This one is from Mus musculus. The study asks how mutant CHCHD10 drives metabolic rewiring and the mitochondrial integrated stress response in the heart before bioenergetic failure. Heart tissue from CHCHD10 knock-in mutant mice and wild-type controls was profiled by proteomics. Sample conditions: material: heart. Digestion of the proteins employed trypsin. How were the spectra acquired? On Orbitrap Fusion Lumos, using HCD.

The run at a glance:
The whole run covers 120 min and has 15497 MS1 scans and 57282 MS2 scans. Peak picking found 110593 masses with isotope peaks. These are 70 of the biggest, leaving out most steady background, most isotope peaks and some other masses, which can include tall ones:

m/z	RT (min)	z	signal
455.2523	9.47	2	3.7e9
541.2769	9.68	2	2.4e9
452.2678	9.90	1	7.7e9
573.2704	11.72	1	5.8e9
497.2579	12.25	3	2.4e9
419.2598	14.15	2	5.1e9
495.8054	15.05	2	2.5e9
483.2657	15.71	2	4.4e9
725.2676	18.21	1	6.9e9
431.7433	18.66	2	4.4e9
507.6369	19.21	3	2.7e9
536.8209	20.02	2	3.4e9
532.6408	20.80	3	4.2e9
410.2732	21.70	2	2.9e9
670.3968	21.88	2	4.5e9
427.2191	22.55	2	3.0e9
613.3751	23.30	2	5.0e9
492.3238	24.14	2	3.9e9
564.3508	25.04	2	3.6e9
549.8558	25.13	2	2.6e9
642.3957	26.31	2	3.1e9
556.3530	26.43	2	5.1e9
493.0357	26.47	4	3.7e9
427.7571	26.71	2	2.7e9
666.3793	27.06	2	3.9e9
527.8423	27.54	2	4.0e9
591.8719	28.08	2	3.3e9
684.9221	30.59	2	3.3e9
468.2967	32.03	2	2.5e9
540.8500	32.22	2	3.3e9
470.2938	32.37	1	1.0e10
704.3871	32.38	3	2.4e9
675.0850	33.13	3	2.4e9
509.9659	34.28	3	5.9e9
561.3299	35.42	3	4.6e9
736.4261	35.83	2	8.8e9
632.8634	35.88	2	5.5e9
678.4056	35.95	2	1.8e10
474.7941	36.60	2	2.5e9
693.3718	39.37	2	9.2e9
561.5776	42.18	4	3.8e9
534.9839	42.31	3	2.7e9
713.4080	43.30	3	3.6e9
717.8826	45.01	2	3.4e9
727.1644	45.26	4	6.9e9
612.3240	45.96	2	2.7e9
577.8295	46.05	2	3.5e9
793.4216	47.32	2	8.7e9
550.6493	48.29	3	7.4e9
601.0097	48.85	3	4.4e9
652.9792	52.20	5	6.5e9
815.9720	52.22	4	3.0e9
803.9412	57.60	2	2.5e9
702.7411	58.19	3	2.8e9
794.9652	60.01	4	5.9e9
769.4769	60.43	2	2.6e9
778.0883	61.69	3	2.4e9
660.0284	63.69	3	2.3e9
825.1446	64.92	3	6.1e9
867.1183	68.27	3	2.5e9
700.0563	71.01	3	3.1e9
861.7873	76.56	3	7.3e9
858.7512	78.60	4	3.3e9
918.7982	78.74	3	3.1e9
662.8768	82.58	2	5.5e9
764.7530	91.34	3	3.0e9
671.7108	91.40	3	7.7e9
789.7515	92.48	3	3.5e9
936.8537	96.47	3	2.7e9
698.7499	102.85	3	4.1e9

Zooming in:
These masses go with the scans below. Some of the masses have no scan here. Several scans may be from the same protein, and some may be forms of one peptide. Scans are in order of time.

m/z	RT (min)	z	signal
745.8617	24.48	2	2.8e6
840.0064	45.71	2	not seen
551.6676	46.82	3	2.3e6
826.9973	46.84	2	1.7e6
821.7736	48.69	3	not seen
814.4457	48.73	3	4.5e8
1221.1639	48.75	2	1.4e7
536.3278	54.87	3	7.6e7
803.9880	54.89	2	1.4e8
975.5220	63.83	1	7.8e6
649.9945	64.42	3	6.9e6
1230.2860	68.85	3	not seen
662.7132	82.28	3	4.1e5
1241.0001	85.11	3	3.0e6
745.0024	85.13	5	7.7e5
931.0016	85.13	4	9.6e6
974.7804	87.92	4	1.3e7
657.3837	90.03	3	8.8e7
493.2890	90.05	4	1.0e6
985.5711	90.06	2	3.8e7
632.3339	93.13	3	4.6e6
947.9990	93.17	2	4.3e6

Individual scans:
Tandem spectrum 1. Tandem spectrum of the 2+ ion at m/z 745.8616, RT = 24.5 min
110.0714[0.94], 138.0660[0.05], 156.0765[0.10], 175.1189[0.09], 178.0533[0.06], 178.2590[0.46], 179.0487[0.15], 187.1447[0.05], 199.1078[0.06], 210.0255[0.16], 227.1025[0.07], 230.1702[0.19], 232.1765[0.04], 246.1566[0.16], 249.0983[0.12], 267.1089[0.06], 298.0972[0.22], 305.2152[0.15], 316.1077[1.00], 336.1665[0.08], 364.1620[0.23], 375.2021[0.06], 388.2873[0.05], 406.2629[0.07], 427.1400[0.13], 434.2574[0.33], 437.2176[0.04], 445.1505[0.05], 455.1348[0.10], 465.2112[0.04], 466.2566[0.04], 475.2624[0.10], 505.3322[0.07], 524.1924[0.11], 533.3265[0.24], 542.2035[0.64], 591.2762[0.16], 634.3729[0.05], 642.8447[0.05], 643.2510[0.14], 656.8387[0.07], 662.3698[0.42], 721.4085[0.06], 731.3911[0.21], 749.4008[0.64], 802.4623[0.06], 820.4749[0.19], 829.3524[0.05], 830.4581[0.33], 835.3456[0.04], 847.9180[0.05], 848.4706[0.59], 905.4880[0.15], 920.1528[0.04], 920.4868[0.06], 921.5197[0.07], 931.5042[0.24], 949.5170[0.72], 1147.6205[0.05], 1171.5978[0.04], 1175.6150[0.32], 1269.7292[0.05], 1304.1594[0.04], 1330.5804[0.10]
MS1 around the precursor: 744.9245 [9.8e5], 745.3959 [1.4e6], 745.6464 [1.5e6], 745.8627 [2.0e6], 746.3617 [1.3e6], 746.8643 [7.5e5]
Proposed peptide: [TMTpro]-EVESVTPEHC[Carbamidomethyl] (confidence 0.99)
From: Trifunctional enzyme subunit alpha, mitochondrial (Hadha, Q8BMS1)
Identified fragments:
Imm-H 110.0714
y1 179.0487
int(TP) 199.1078
int(PE) 227.1025
int(EH-H2O) 249.0983
int(EH) 267.1089
y2-H2O 298.0972
cleaved tag 305.2152
y2 316.1077
int(PEH) 364.1620
a1 406.2629
y3-H2O 427.1400
b1 434.2574
y3 445.1505
int(TPEH) 465.2112
a2 505.3322
y4-H2O 524.1924
b2 533.3265
y4 542.2035
a3 634.3729
y5 643.2510
b9^2 656.8387
b3 662.3698
a4 721.4085
b4-H2O 731.3911
b4 749.4008
a5 820.4749
y7 829.3524
b5-H2O 830.4581
b5 848.4706
a6 921.5197
b6-H2O 931.5042
b6 949.5170
a8 1147.6205
b8 1175.6150

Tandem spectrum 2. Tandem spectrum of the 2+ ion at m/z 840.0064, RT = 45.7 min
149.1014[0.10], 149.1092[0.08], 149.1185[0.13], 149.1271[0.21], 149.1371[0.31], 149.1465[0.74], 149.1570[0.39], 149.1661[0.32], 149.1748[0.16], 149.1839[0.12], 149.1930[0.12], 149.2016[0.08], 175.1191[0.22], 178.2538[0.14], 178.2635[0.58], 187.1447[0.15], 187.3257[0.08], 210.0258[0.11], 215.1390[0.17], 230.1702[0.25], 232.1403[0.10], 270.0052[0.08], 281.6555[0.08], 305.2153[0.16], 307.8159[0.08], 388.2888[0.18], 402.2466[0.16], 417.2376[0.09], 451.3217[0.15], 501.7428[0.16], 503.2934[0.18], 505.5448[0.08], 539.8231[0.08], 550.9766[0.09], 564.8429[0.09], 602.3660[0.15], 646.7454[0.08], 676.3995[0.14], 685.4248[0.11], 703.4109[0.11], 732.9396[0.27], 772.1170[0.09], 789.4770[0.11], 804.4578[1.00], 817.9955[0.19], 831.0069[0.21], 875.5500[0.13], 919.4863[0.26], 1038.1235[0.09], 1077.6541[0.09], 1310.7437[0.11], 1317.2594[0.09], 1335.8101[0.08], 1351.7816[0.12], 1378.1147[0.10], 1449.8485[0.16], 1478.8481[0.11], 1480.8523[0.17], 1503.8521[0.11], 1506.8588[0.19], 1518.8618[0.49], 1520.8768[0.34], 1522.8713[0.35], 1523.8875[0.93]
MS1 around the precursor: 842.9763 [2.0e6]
Proposed peptide: TLLK[TMTpro]DTTVTGLGR (confidence 0.99)
From: Trifunctional enzyme subunit alpha, mitochondrial (Hadha, Q8BMS1)
Identified fragments:
y1 175.1191
a2 187.1447
b2 215.1390
y2 232.1403
cleaved tag 305.2153
y4 402.2466
y5 503.2934
y6 602.3660
y10^2 676.3995
y7 703.4109
y11^2 732.9396
y12^2 789.4770
y8 804.4578
precursor-H2O^2 831.0069
b5 875.5500
y9 919.4863
b7 1077.6541
y10 1351.7816

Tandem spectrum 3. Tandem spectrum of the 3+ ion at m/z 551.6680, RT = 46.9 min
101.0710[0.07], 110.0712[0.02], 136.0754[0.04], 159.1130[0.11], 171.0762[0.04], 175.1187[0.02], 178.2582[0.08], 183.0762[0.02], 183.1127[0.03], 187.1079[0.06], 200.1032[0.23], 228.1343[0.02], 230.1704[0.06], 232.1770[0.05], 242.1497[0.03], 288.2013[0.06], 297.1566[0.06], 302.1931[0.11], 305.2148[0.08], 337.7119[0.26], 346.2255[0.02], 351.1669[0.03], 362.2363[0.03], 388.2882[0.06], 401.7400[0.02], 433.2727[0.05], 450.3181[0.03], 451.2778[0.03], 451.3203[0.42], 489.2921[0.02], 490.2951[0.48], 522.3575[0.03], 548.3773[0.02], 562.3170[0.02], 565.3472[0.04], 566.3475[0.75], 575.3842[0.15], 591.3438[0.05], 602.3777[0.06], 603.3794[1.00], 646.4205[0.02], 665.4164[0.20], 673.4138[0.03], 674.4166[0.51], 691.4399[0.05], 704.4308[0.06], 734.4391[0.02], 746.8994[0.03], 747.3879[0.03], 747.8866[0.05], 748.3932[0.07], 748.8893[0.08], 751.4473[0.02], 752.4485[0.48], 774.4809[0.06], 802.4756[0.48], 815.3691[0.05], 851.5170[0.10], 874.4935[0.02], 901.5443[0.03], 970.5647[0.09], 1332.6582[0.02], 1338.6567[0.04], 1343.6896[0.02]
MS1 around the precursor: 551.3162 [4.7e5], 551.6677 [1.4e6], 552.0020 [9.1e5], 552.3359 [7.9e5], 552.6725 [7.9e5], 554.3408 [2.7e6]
Proposed peptide: [TMTpro]-GAGIAQVSVDK[TMTpro] (confidence 0.99)
From: Trifunctional enzyme subunit alpha, mitochondrial (Hadha, Q8BMS1)
Identified fragments:
Imm-Q 101.0710
int(VS-CO) 159.1130
int(VS) 187.1079
int(AQ) 200.1032
int(QV) 228.1343
int(AGI) 242.1497
cleaved tag 305.2148
b1 362.2363
b2 433.2727
y1 451.3203
b3 490.2951
y2 566.3475
a4 575.3842
b4 603.3794
a5 646.4205
y3 665.4164
b5 674.4166
y4-H2O 734.4391
y4 752.4485
a6 774.4809
b6 802.4756
y5 851.5170
b7 901.5443
b8-H2O 970.5647

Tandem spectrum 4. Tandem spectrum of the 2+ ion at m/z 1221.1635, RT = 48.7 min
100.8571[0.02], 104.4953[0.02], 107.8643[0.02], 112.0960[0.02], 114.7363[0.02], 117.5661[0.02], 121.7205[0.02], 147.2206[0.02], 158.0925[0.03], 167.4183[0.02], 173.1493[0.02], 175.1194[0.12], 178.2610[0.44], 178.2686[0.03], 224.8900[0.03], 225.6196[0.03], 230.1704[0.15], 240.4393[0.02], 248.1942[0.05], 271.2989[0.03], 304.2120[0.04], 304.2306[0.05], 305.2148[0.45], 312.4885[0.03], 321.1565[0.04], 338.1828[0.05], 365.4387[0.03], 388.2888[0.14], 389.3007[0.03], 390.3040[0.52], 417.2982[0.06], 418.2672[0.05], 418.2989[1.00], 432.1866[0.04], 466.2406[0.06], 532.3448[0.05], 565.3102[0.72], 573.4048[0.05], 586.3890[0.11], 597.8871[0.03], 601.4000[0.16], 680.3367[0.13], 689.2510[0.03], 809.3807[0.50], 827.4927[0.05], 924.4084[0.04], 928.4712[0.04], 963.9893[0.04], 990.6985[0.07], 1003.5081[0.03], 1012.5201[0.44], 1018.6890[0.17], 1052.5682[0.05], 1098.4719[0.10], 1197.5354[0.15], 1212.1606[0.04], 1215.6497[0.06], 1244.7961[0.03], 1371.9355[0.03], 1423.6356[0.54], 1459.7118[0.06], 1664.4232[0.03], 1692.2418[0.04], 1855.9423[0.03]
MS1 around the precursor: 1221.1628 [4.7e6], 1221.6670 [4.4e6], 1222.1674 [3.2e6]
Proposed peptide: [TMTpro]-LPAK[TMTpro]PEVSSDEDVQYR (confidence 0.99)
From: Trifunctional enzyme subunit alpha, mitochondrial (Hadha, Q8BMS1)
Identified fragments:
y1-NH3 158.0925
y1 175.1194
cleaved tag 305.2148
y2-NH3 321.1565
y2 338.1828
a1 390.3040
b1 418.2989
y3 466.2406
y4 565.3102
b3 586.3890
int(PAK[TMTpro]) 601.4000
y5 680.3367
y6 809.3807
int(PAK[TMTpro]PE) 827.4927
y7 924.4084
y13^2 928.4712
y14^2 963.9893
a4 990.6985
y15-H2O^2 1003.5081
y15^2 1012.5201
b4 1018.6890
b14^2 1052.5682
y9 1098.4719
y10 1197.5354
precursor-H2O^2 1212.1606
b6 1244.7961
y12 1423.6356
y13 1855.9423

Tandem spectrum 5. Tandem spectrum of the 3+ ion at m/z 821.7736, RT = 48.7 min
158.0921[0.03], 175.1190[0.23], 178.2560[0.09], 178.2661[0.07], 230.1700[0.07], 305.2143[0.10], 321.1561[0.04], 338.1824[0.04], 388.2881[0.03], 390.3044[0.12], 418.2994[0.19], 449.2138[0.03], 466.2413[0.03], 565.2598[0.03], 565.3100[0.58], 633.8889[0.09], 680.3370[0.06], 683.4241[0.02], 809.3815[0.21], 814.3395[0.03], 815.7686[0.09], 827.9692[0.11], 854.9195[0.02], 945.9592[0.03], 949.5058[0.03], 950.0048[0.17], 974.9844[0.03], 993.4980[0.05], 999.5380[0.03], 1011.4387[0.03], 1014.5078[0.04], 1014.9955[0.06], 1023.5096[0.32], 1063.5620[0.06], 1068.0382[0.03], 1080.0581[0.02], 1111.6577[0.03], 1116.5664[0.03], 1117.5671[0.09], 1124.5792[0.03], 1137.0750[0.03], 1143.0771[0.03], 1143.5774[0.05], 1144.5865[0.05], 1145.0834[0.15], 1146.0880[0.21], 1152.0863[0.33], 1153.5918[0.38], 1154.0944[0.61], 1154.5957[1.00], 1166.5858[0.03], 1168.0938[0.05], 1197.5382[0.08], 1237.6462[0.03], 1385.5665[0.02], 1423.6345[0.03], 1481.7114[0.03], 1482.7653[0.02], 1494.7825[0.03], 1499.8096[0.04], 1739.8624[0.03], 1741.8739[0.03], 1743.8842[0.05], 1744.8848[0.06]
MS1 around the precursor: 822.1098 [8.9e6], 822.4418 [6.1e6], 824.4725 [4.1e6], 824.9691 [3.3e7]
Compared with scan 4, the neutral mass is about 21.99 Da heavier. The peaks in common include scan 4's b1, y1, y2, y3, y4, y5, y6 and y10. Moved by the same mass, divided by the ion's charge: scan 4's b14^2 to 1063.5620, y14^2 to 974.9844, y15^2 to 1023.5096.
Proposed peptide: [TMTpro]-LPAK[TMTpro]PEVSSDEDVQYR and a sodium ion in place of a proton (+21.982 Da), position not fixed by the fragments (confidence 0.90)
From: Trifunctional enzyme subunit alpha, mitochondrial (Hadha, Q8BMS1)
Identified fragments:
y1-NH3 158.0921
y1 175.1190
cleaved tag 305.2143
y2-NH3 321.1561
y2 338.1824
a1 390.3044
b1 418.2994
y3-NH3 449.2138
y3 466.2413
y4 565.3100
b6^2 633.8889
y5 680.3370
b7^2 683.4241
y6 809.3815
precursor-H2O^3 815.7686
b10^2 827.9692
b12^2 950.0048
y14^2 974.9844
b13^2 999.5380
y8 1011.4387
y15-H2O^2 1014.5078
y15-NH3^2 1014.9955
y15^2 1023.5096
b14^2 1063.5620
y10 1197.5382

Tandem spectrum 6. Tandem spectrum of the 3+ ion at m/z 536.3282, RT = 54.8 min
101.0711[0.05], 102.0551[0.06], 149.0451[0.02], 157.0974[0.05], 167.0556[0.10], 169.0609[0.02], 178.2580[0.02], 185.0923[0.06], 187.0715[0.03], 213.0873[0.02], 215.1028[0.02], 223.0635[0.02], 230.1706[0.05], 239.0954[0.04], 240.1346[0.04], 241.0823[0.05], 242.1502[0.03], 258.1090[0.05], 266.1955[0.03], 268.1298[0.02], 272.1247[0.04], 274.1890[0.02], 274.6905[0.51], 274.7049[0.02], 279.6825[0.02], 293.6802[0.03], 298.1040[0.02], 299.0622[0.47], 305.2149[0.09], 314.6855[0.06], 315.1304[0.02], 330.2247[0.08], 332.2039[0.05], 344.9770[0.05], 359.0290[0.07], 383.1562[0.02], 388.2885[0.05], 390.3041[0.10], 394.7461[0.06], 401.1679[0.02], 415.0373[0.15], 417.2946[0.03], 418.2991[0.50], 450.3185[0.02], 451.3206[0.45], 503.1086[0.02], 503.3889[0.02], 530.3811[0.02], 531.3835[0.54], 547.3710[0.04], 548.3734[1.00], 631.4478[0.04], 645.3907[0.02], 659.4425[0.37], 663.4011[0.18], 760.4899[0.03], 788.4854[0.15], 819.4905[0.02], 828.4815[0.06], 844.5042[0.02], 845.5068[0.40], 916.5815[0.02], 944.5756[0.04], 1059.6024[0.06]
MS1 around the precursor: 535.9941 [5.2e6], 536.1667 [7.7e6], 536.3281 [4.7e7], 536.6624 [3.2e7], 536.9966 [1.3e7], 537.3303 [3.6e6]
Proposed peptide: [TMTpro]-ILQEGVDPK[TMTpro] (confidence 0.99)
From: Trifunctional enzyme subunit alpha, mitochondrial (Hadha, Q8BMS1)
Identified fragments:
Imm-Q 101.0711
Imm-E 102.0551
int(GV) 157.0974
int(EG-H2O) 169.0609
int(DP-CO) 185.0923
int(EG) 187.0715
int(DP) 213.0873
int(VD) 215.1028
int(LQ) 242.1502
int(QE) 258.1090
int(GVD) 272.1247
y2^2 274.6905
cleaved tag 305.2149
int(QEG) 315.1304
y3^2 332.2039
a1 390.3041
int(EGVD) 401.1679
b1 418.2991
y1 451.3206
a2 503.3889
b2 531.3835
y2 548.3734
a3 631.4478
y3-H2O 645.3907
b3 659.4425
y3 663.4011
a4 760.4899
b4 788.4854
y5 819.4905
b5-NH3 828.4815
b5 845.5068
a6 916.5815
b6 944.5756
b7 1059.6024

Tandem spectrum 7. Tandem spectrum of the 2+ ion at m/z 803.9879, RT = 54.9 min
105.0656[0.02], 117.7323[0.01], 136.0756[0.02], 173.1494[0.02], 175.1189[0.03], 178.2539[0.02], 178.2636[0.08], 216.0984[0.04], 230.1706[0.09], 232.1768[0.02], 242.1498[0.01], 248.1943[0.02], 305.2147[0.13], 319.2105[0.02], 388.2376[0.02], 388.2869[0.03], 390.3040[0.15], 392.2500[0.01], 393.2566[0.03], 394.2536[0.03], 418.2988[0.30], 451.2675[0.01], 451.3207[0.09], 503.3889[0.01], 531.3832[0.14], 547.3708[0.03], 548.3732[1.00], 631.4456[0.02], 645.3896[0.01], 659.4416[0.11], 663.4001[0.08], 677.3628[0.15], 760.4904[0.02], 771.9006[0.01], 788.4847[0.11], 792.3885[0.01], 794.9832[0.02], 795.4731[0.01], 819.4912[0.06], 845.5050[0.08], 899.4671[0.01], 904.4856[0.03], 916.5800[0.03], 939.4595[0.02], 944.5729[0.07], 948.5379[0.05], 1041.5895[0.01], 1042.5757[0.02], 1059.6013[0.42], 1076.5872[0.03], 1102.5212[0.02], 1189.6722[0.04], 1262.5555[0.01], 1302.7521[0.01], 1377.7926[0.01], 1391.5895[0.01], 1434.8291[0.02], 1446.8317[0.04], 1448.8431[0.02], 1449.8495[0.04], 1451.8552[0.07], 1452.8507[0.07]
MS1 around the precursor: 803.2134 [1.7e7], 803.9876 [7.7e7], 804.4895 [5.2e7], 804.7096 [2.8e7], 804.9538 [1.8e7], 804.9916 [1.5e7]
The same neutral mass as scan 6, in a different charge state and at about the same time. Shared peaks include that scan's b4, b5, b6, b7, y1, y2, y3 and y5.
Proposed peptide: [TMTpro]-ILQEGVDPK[TMTpro] (confidence 0.99)
From: Trifunctional enzyme subunit alpha, mitochondrial (Hadha, Q8BMS1)
Identified fragments:
int(LQ) 242.1498
cleaved tag 305.2147
a1 390.3040
b1 418.2988
y1 451.3207
a2 503.3889
b2 531.3832
y2 548.3732
a3 631.4456
y3-H2O 645.3896
b3 659.4416
y3 663.4001
a4 760.4904
b4 788.4847
precursor-H2O^2 794.9832
precursor-NH3^2 795.4731
y5 819.4912
b5 845.5050
a6 916.5800
b6 944.5729
y6 948.5379
b7-H2O 1041.5895
b7-NH3 1042.5757
b7 1059.6013
y7 1076.5872
y8 1189.6722

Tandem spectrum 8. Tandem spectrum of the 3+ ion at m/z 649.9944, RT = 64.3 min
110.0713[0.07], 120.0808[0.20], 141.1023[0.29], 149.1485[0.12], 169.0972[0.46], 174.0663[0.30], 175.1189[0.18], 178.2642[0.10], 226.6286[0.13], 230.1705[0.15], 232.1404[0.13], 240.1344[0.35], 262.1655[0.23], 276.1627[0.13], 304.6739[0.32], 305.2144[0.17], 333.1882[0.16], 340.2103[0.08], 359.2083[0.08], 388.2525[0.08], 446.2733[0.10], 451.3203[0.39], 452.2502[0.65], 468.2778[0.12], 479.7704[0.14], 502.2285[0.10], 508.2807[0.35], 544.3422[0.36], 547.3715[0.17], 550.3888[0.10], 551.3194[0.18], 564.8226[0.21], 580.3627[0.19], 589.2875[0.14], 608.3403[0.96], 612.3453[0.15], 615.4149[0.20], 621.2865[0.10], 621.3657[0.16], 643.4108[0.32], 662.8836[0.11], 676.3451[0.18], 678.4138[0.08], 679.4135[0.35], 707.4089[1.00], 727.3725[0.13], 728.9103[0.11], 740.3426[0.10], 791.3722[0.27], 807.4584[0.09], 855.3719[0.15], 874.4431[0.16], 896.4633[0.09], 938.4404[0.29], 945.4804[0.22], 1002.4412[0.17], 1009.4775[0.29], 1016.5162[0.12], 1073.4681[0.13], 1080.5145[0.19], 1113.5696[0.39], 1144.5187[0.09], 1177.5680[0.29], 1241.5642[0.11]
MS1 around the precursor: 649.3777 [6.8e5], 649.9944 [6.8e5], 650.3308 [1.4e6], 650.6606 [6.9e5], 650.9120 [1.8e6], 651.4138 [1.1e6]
Proposed peptide: [TMTpro]-M[Oxidation]VGVPAAFDMM[Dioxidation]LTGR (confidence 0.50); else [TMTpro]-M[Oxidation]VGVPAAFDM[Dioxidation]MLTGR (confidence 0.40)
From: Trifunctional enzyme subunit alpha, mitochondrial (Hadha, Q8BMS1)
Identified fragments (best match):
Imm-F 120.0808
y1 175.1189
y2 232.1404
int(PAA) 240.1344
cleaved tag 305.2144
y3 333.1882
y4 446.2733
b1 452.2502
int(PAAFD) 502.2285
b3-CH4SO 544.3422
b2 551.3194
b3 608.3403
y11^2 621.2865
b4-CH4SO 643.4108
a4 679.4135
b4 707.4089
y6 740.3426
y7 855.3719
y8 1002.4412
y9 1073.4681
y10 1144.5187
y11 1241.5642

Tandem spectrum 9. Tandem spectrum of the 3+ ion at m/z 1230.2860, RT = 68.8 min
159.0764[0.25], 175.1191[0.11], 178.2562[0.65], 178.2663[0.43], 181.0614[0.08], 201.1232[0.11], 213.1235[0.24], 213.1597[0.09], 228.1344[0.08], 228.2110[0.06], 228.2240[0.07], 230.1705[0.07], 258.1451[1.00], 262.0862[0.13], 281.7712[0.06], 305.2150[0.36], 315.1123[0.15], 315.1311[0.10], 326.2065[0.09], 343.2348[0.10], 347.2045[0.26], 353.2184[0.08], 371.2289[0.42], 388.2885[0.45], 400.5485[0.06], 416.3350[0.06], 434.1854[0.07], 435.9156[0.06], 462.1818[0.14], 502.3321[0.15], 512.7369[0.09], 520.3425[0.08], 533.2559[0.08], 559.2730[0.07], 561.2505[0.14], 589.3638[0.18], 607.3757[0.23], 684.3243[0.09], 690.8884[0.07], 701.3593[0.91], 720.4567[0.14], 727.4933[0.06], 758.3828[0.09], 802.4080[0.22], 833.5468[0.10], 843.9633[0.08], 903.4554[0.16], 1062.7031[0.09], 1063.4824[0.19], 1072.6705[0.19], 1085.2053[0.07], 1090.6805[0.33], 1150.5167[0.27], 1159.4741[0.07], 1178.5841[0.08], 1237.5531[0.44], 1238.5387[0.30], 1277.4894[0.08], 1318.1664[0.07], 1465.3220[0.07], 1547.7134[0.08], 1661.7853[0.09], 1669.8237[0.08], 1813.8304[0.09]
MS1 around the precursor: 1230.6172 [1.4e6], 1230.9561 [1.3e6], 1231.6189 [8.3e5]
Proposed peptide: SAVLISSK[TMTpro]PGC[Carbamidomethyl]FVAGADINM[Oxidation]LSSC[Carbamidomethyl]TTPQEATR (confidence 0.50); else SAVLISSK[TMTpro]P[Oxidation]GC[Carbamidomethyl]FVAGADINMLSSC[Carbamidomethyl]TTPQEATR (confidence 0.40)
From: Trifunctional enzyme subunit alpha, mitochondrial (Hadha, Q8BMS1)
Identified fragments (best match):
b2 159.0764
y1 175.1191
int(IS) 201.1232
int(VL) 213.1597
int(IN) 228.1344
b3 258.1451
int(NM[Oxidation]) 262.0862
cleaved tag 305.2150
int(PGC[Carbamidomethyl]) 315.1123
int(AGAD) 315.1311
a4 343.2348
y3 347.2045
b4-H2O 353.2184
b4 371.2289
int(PGC[Carbamidomethyl]F) 462.1818
int(SK[TMTpro]-H2O) 502.3321
int(SK[TMTpro]) 520.3425
int(PGC[Carbamidomethyl]FV) 561.2505
int(SSK[TMTpro]-H2O) 589.3638
int(SSK[TMTpro]) 607.3757
y6 701.3593
int(ISSK[TMTpro]) 720.4567
y7 802.4080
y8 903.4554
y9 1063.4824
b8-H2O 1072.6705
b8 1090.6805
y10 1150.5167
y11 1237.5531
y14-CH4SO 1547.7134

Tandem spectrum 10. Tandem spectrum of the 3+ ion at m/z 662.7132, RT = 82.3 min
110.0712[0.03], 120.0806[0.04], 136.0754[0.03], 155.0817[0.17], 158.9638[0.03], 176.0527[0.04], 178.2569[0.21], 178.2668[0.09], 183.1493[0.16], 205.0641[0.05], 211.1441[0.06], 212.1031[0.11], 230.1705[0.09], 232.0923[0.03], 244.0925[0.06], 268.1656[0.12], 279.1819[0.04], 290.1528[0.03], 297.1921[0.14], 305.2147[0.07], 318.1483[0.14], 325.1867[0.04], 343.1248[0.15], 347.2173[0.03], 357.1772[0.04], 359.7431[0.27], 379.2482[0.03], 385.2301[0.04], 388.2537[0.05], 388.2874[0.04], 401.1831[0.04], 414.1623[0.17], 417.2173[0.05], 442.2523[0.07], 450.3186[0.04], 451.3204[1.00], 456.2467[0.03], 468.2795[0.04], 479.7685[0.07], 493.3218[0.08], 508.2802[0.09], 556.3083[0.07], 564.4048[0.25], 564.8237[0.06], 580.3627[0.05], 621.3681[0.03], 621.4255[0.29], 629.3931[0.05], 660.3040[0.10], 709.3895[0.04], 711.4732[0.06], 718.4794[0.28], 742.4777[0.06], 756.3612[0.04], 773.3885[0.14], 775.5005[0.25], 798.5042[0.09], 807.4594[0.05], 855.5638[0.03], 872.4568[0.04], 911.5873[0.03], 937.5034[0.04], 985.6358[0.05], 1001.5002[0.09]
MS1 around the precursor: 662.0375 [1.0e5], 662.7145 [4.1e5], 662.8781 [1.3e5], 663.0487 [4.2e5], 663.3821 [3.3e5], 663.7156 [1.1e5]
Proposed peptide: M[Oxidation]GLVDQLVEPLGPGIK[TMTpro] (confidence 0.99)
From: Trifunctional enzyme subunit alpha, mitochondrial (Hadha, Q8BMS1)
Identified fragments:
int(GP) 155.0817
int(PL-CO) 183.1493
b2 205.0641
int(PL) 211.1441
int(GPG) 212.1031
int(DQ) 244.0925
int(PLG) 268.1656
a3 290.1528
cleaved tag 305.2147
b3 318.1483
int(LGPG) 325.1867
int(DQL) 357.1772
y4^2 359.7431
y5^2 388.2537
b4 417.2173
y1 451.3204
int(LVDQ) 456.2467
y7^2 493.3218
y2 564.4048
y3 621.4255
b6 660.3040
b7-CH4SO 709.3895
y4 718.4794
b7-NH3 756.3612
b7 773.3885
y5 775.5005
b8 872.4568
b9-CH4SO 937.5034
y7 985.6358
b9 1001.5002

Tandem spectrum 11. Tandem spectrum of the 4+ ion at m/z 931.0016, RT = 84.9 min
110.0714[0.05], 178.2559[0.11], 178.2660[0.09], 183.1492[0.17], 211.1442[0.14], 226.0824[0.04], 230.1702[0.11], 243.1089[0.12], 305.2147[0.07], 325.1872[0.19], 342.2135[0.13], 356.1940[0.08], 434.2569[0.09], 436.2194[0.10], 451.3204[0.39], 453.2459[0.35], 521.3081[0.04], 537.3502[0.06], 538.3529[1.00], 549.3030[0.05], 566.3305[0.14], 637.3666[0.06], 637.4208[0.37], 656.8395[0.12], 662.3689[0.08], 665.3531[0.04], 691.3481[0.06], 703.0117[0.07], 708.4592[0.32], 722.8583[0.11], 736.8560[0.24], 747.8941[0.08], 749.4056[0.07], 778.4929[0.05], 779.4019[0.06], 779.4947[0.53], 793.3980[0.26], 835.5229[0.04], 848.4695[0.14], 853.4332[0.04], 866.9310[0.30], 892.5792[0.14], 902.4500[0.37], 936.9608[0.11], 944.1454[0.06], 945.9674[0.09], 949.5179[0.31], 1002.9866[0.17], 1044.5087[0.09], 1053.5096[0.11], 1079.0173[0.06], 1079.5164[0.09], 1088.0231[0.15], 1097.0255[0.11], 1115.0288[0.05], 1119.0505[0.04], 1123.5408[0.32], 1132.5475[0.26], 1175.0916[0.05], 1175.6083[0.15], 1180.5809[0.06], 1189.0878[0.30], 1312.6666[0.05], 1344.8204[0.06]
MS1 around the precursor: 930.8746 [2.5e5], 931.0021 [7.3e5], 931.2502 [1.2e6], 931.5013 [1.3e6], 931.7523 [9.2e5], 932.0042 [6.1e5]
Relative to scan 1, this peptide measures about 2230.27 Da heavier. Recurring here: that scan's b1, b3, b4, b5, b6, b8 and b9^2.
Proposed peptide: [TMTpro]-EVESVTPEHC[Carbamidomethyl]IFASNTSALPINQIAAVSK[TMTpro] (confidence 0.99)
From: Trifunctional enzyme subunit alpha, mitochondrial (Hadha, Q8BMS1)
Identified fragments:
Imm-H 110.0714
int(LP-CO) 183.1492
int(LP) 211.1442
int(NQ) 243.1089
cleaved tag 305.2147
int(PIN) 325.1872
int(INQ) 356.1940
b1 434.2569
y1 451.3204
int(PINQ) 453.2459
y2 538.3529
int(PINQI) 566.3305
int(PINQIA) 637.3666
y3 637.4208
b9^2 656.8395
b3 662.3689
y4 708.4592
b10^2 736.8560
b4 749.4056
y5 779.4947
b11^2 793.3980
b5 848.4695
b12^2 866.9310
y6 892.5792
b13^2 902.4500
b14-H2O^2 936.9608
b14^2 945.9674
b6 949.5179
b15^2 1002.9866
b16-H2O^2 1044.5087
b16^2 1053.5096
b17-H2O^2 1088.0231
b17^2 1097.0255
b18-H2O^2 1123.5408
b18^2 1132.5475
b8 1175.6083
b19-NH3^2 1180.5809
b19^2 1189.0878
b9 1312.6666
y10 1344.8204

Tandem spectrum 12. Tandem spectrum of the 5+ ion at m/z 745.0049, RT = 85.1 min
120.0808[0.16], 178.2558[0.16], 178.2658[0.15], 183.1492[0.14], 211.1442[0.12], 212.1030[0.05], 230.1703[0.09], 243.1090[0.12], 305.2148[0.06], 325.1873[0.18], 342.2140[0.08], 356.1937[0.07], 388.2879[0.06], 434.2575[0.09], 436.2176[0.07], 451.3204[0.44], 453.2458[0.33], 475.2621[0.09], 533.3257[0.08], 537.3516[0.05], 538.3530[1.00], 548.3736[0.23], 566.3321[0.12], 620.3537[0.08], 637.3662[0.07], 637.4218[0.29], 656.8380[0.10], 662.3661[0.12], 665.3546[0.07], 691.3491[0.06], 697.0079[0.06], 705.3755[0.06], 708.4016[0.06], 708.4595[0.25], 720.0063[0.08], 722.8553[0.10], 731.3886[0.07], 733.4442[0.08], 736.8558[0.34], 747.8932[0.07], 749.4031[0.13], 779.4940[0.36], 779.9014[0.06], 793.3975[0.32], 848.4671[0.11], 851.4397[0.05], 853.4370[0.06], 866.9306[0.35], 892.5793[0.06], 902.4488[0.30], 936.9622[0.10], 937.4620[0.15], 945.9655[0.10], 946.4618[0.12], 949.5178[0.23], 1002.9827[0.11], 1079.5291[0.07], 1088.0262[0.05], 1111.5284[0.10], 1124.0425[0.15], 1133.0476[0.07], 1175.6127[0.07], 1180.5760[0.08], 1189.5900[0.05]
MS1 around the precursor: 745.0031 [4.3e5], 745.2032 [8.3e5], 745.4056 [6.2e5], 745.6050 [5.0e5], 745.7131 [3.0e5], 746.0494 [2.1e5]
The same neutral mass as scan 11, in a different charge state and at about the same time. Recurring here: that scan's b14^2, b15^2, y1, y2, y3, y4, y5 and y6.
Proposed peptide: [TMTpro]-EVESVTPEHC[Carbamidomethyl]IFASNTSALPINQIAAVSK[TMTpro] (confidence 0.99)
From: Trifunctional enzyme subunit alpha, mitochondrial (Hadha, Q8BMS1)
Identified fragments:
Imm-F 120.0808
int(LP-CO) 183.1492
int(LP) 211.1442
int(NQ) 243.1090
cleaved tag 305.2148
int(PIN) 325.1873
int(INQ) 356.1937
b1 434.2575
y1 451.3204
int(PINQ) 453.2458
b2 533.3257
y2 538.3530
int(PINQI) 566.3321
int(PINQIA) 637.3662
y3 637.4218
b9^2 656.8380
b3 662.3661
y4 708.4595
b4-H2O 731.3886
b10^2 736.8558
b4 749.4031
y5 779.4940
b11^2 793.3975
b5 848.4671
b12^2 866.9306
y6 892.5793
b13^2 902.4488
b14-H2O^2 936.9622
b14-H2O^2 isotope 937.4620
b14^2 945.9655
b14^2 isotope 946.4618
b6 949.5178
b15^2 1002.9827
b17-H2O^2 1088.0262
b18-NH3^2 1124.0425
b8 1175.6127
b19-NH3^2 1180.5760

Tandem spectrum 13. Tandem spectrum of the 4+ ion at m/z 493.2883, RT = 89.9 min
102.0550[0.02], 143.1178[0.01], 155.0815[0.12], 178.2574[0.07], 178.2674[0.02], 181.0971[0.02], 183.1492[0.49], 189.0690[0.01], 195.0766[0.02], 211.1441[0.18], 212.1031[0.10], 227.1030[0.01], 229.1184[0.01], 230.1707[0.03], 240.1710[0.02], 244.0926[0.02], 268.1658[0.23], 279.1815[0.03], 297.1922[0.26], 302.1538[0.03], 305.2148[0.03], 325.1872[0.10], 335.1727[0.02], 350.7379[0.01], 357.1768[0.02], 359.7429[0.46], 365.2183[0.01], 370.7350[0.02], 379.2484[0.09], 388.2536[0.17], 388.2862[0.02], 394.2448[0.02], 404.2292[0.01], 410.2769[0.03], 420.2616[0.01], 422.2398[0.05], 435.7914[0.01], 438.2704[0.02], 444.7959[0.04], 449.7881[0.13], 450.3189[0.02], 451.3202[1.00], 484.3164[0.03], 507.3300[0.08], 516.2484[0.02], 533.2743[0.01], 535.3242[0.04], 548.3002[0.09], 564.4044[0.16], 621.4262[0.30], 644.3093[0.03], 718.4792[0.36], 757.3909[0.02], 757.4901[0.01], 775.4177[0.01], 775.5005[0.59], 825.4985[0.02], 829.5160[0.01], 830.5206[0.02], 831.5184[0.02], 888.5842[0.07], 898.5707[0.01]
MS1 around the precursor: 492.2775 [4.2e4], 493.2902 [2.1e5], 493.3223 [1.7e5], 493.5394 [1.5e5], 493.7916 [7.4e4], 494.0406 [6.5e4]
Compared with scan 10, the neutral mass is about 15.99 Da lighter. Shared peaks include that scan's y1, y2, y3, y4, y4^2, y5 and y5^2. Shifted by that mass: that scan's b2 to 189.0690, b3 to 302.1538, b6 to 644.3093, b7 to 757.3909.
Proposed peptide: MGLVDQLVEPLGPGIK[TMTpro] (confidence 0.99)
From: Trifunctional enzyme subunit alpha, mitochondrial (Hadha, Q8BMS1)
Identified fragments:
Imm-E 102.0550
int(GP) 155.0815
int(PL-CO) 183.1492
b2 189.0690
int(PL) 211.1441
int(GPG) 212.1031
int(EP) 227.1030
int(VE) 229.1184
int(DQ) 244.0926
int(PLG) 268.1658
b3 302.1538
cleaved tag 305.2148
int(LGPG) 325.1872
int(DQL) 357.1768
y4^2 359.7429
int(PLGP) 365.2183
y5^2 388.2536
int(PLGPG) 422.2398
y6^2 444.7959
y1 451.3202
b5 516.2484
int(PLGPGI) 535.3242
y2 564.4044
y3 621.4262
b6 644.3093
y4 718.4792
b7 757.3909
y5 775.5005
y6 888.5842

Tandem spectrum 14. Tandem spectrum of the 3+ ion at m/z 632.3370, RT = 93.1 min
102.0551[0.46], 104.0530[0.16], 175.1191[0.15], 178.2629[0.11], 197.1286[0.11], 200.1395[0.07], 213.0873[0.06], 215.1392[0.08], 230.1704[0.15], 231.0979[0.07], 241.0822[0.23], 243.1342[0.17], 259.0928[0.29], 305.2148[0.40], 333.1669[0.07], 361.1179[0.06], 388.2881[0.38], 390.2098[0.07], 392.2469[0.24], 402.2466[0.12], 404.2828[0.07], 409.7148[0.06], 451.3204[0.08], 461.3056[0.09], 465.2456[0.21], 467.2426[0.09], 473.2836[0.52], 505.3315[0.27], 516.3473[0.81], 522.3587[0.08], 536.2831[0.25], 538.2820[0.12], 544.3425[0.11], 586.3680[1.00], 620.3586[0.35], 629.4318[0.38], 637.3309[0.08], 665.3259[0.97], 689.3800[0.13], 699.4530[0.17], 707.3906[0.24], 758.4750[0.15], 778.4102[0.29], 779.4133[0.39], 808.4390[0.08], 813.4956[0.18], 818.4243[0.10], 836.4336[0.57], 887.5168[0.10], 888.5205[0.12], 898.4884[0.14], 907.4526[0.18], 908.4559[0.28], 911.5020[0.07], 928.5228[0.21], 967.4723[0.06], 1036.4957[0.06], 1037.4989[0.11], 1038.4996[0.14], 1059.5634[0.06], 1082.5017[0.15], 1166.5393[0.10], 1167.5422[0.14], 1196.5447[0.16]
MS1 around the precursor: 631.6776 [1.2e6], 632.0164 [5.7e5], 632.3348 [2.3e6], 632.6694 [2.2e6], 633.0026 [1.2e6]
Proposed peptide: [TMTpro]-SLN[Deamidated]SEMDNILANLR (confidence 0.99)
From: Trifunctional enzyme subunit alpha, mitochondrial (Hadha, Q8BMS1)
Identified fragments:
Imm-E 102.0551
Imm-M 104.0530
y1 175.1191
cleaved tag 305.2148
int(MDN) 361.1179
b1 392.2469
y3 402.2466
y4 473.2836
b2 505.3315
y5 586.3680
b3 620.3586
b4-H2O 689.3800
y6 699.4530
b4 707.3906
a5 808.4390
y7 813.4956
b5-H2O 818.4243
b5 836.4336
y8-NH3 911.5020
y8 928.5228
b6 967.4723
y9 1059.5634
b7 1082.5017
b8 1196.5447

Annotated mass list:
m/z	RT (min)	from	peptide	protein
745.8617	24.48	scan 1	[TMTpro]-EVESVTPEHC[Carbamidomethyl]	Hadha
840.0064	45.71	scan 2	TLLK[TMTpro]DTTVTGLGR	Hadha
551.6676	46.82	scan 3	[TMTpro]-GAGIAQVSVDK[TMTpro]	Hadha
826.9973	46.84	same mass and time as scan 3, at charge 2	[TMTpro]-GAGIAQVSVDK[TMTpro]	Hadha
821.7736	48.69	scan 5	[TMTpro]-LPAK[TMTpro]PEVSSDEDVQYR plus a sodium ion in place of a proton (+21.982 Da), site not determined	Hadha
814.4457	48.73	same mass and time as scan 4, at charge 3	[TMTpro]-LPAK[TMTpro]PEVSSDEDVQYR	Hadha
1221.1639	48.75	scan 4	[TMTpro]-LPAK[TMTpro]PEVSSDEDVQYR	Hadha
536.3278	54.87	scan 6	[TMTpro]-ILQEGVDPK[TMTpro]	Hadha
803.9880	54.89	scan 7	[TMTpro]-ILQEGVDPK[TMTpro]	Hadha
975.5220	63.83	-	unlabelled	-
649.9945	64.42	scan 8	[TMTpro]-M[Oxidation]VGVPAAFDMM[Dioxidation]LTGR (site uncertain)	Hadha
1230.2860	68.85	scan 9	SAVLISSK[TMTpro]PGC[Carbamidomethyl]FVAGADINM[Oxidation]LSSC[Carbamidomethyl]TTPQEATR (site uncertain)	Hadha
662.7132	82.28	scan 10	M[Oxidation]GLVDQLVEPLGPGIK[TMTpro]	Hadha
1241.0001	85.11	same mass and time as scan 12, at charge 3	[TMTpro]-EVESVTPEHC[Carbamidomethyl]IFASNTSALPINQIAAVSK[TMTpro]	Hadha
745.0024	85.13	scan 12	[TMTpro]-EVESVTPEHC[Carbamidomethyl]IFASNTSALPINQIAAVSK[TMTpro]	Hadha
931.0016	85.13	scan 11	[TMTpro]-EVESVTPEHC[Carbamidomethyl]IFASNTSALPINQIAAVSK[TMTpro]	Hadha
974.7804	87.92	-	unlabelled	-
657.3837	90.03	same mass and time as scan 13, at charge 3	MGLVDQLVEPLGPGIK[TMTpro]	Hadha
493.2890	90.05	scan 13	MGLVDQLVEPLGPGIK[TMTpro]	Hadha
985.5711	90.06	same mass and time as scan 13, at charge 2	MGLVDQLVEPLGPGIK[TMTpro]	Hadha
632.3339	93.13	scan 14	[TMTpro]-SLN[Deamidated]SEMDNILANLR	Hadha
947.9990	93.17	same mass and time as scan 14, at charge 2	[TMTpro]-SLN[Deamidated]SEMDNILANLR	Hadha

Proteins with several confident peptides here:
- Scans 1, 2, 3, 4, 5, 6, 7, 8, 9, 10, 11, 12, 13 and 14: 10 peptides of Trifunctional enzyme subunit alpha, mitochondrial (Hadha, Q8BMS1). These scans cover residues 87-118, 191-205, 215-230, 373-383, 387-399, 461-489, 561-569 and 647-676 of its 763 residues.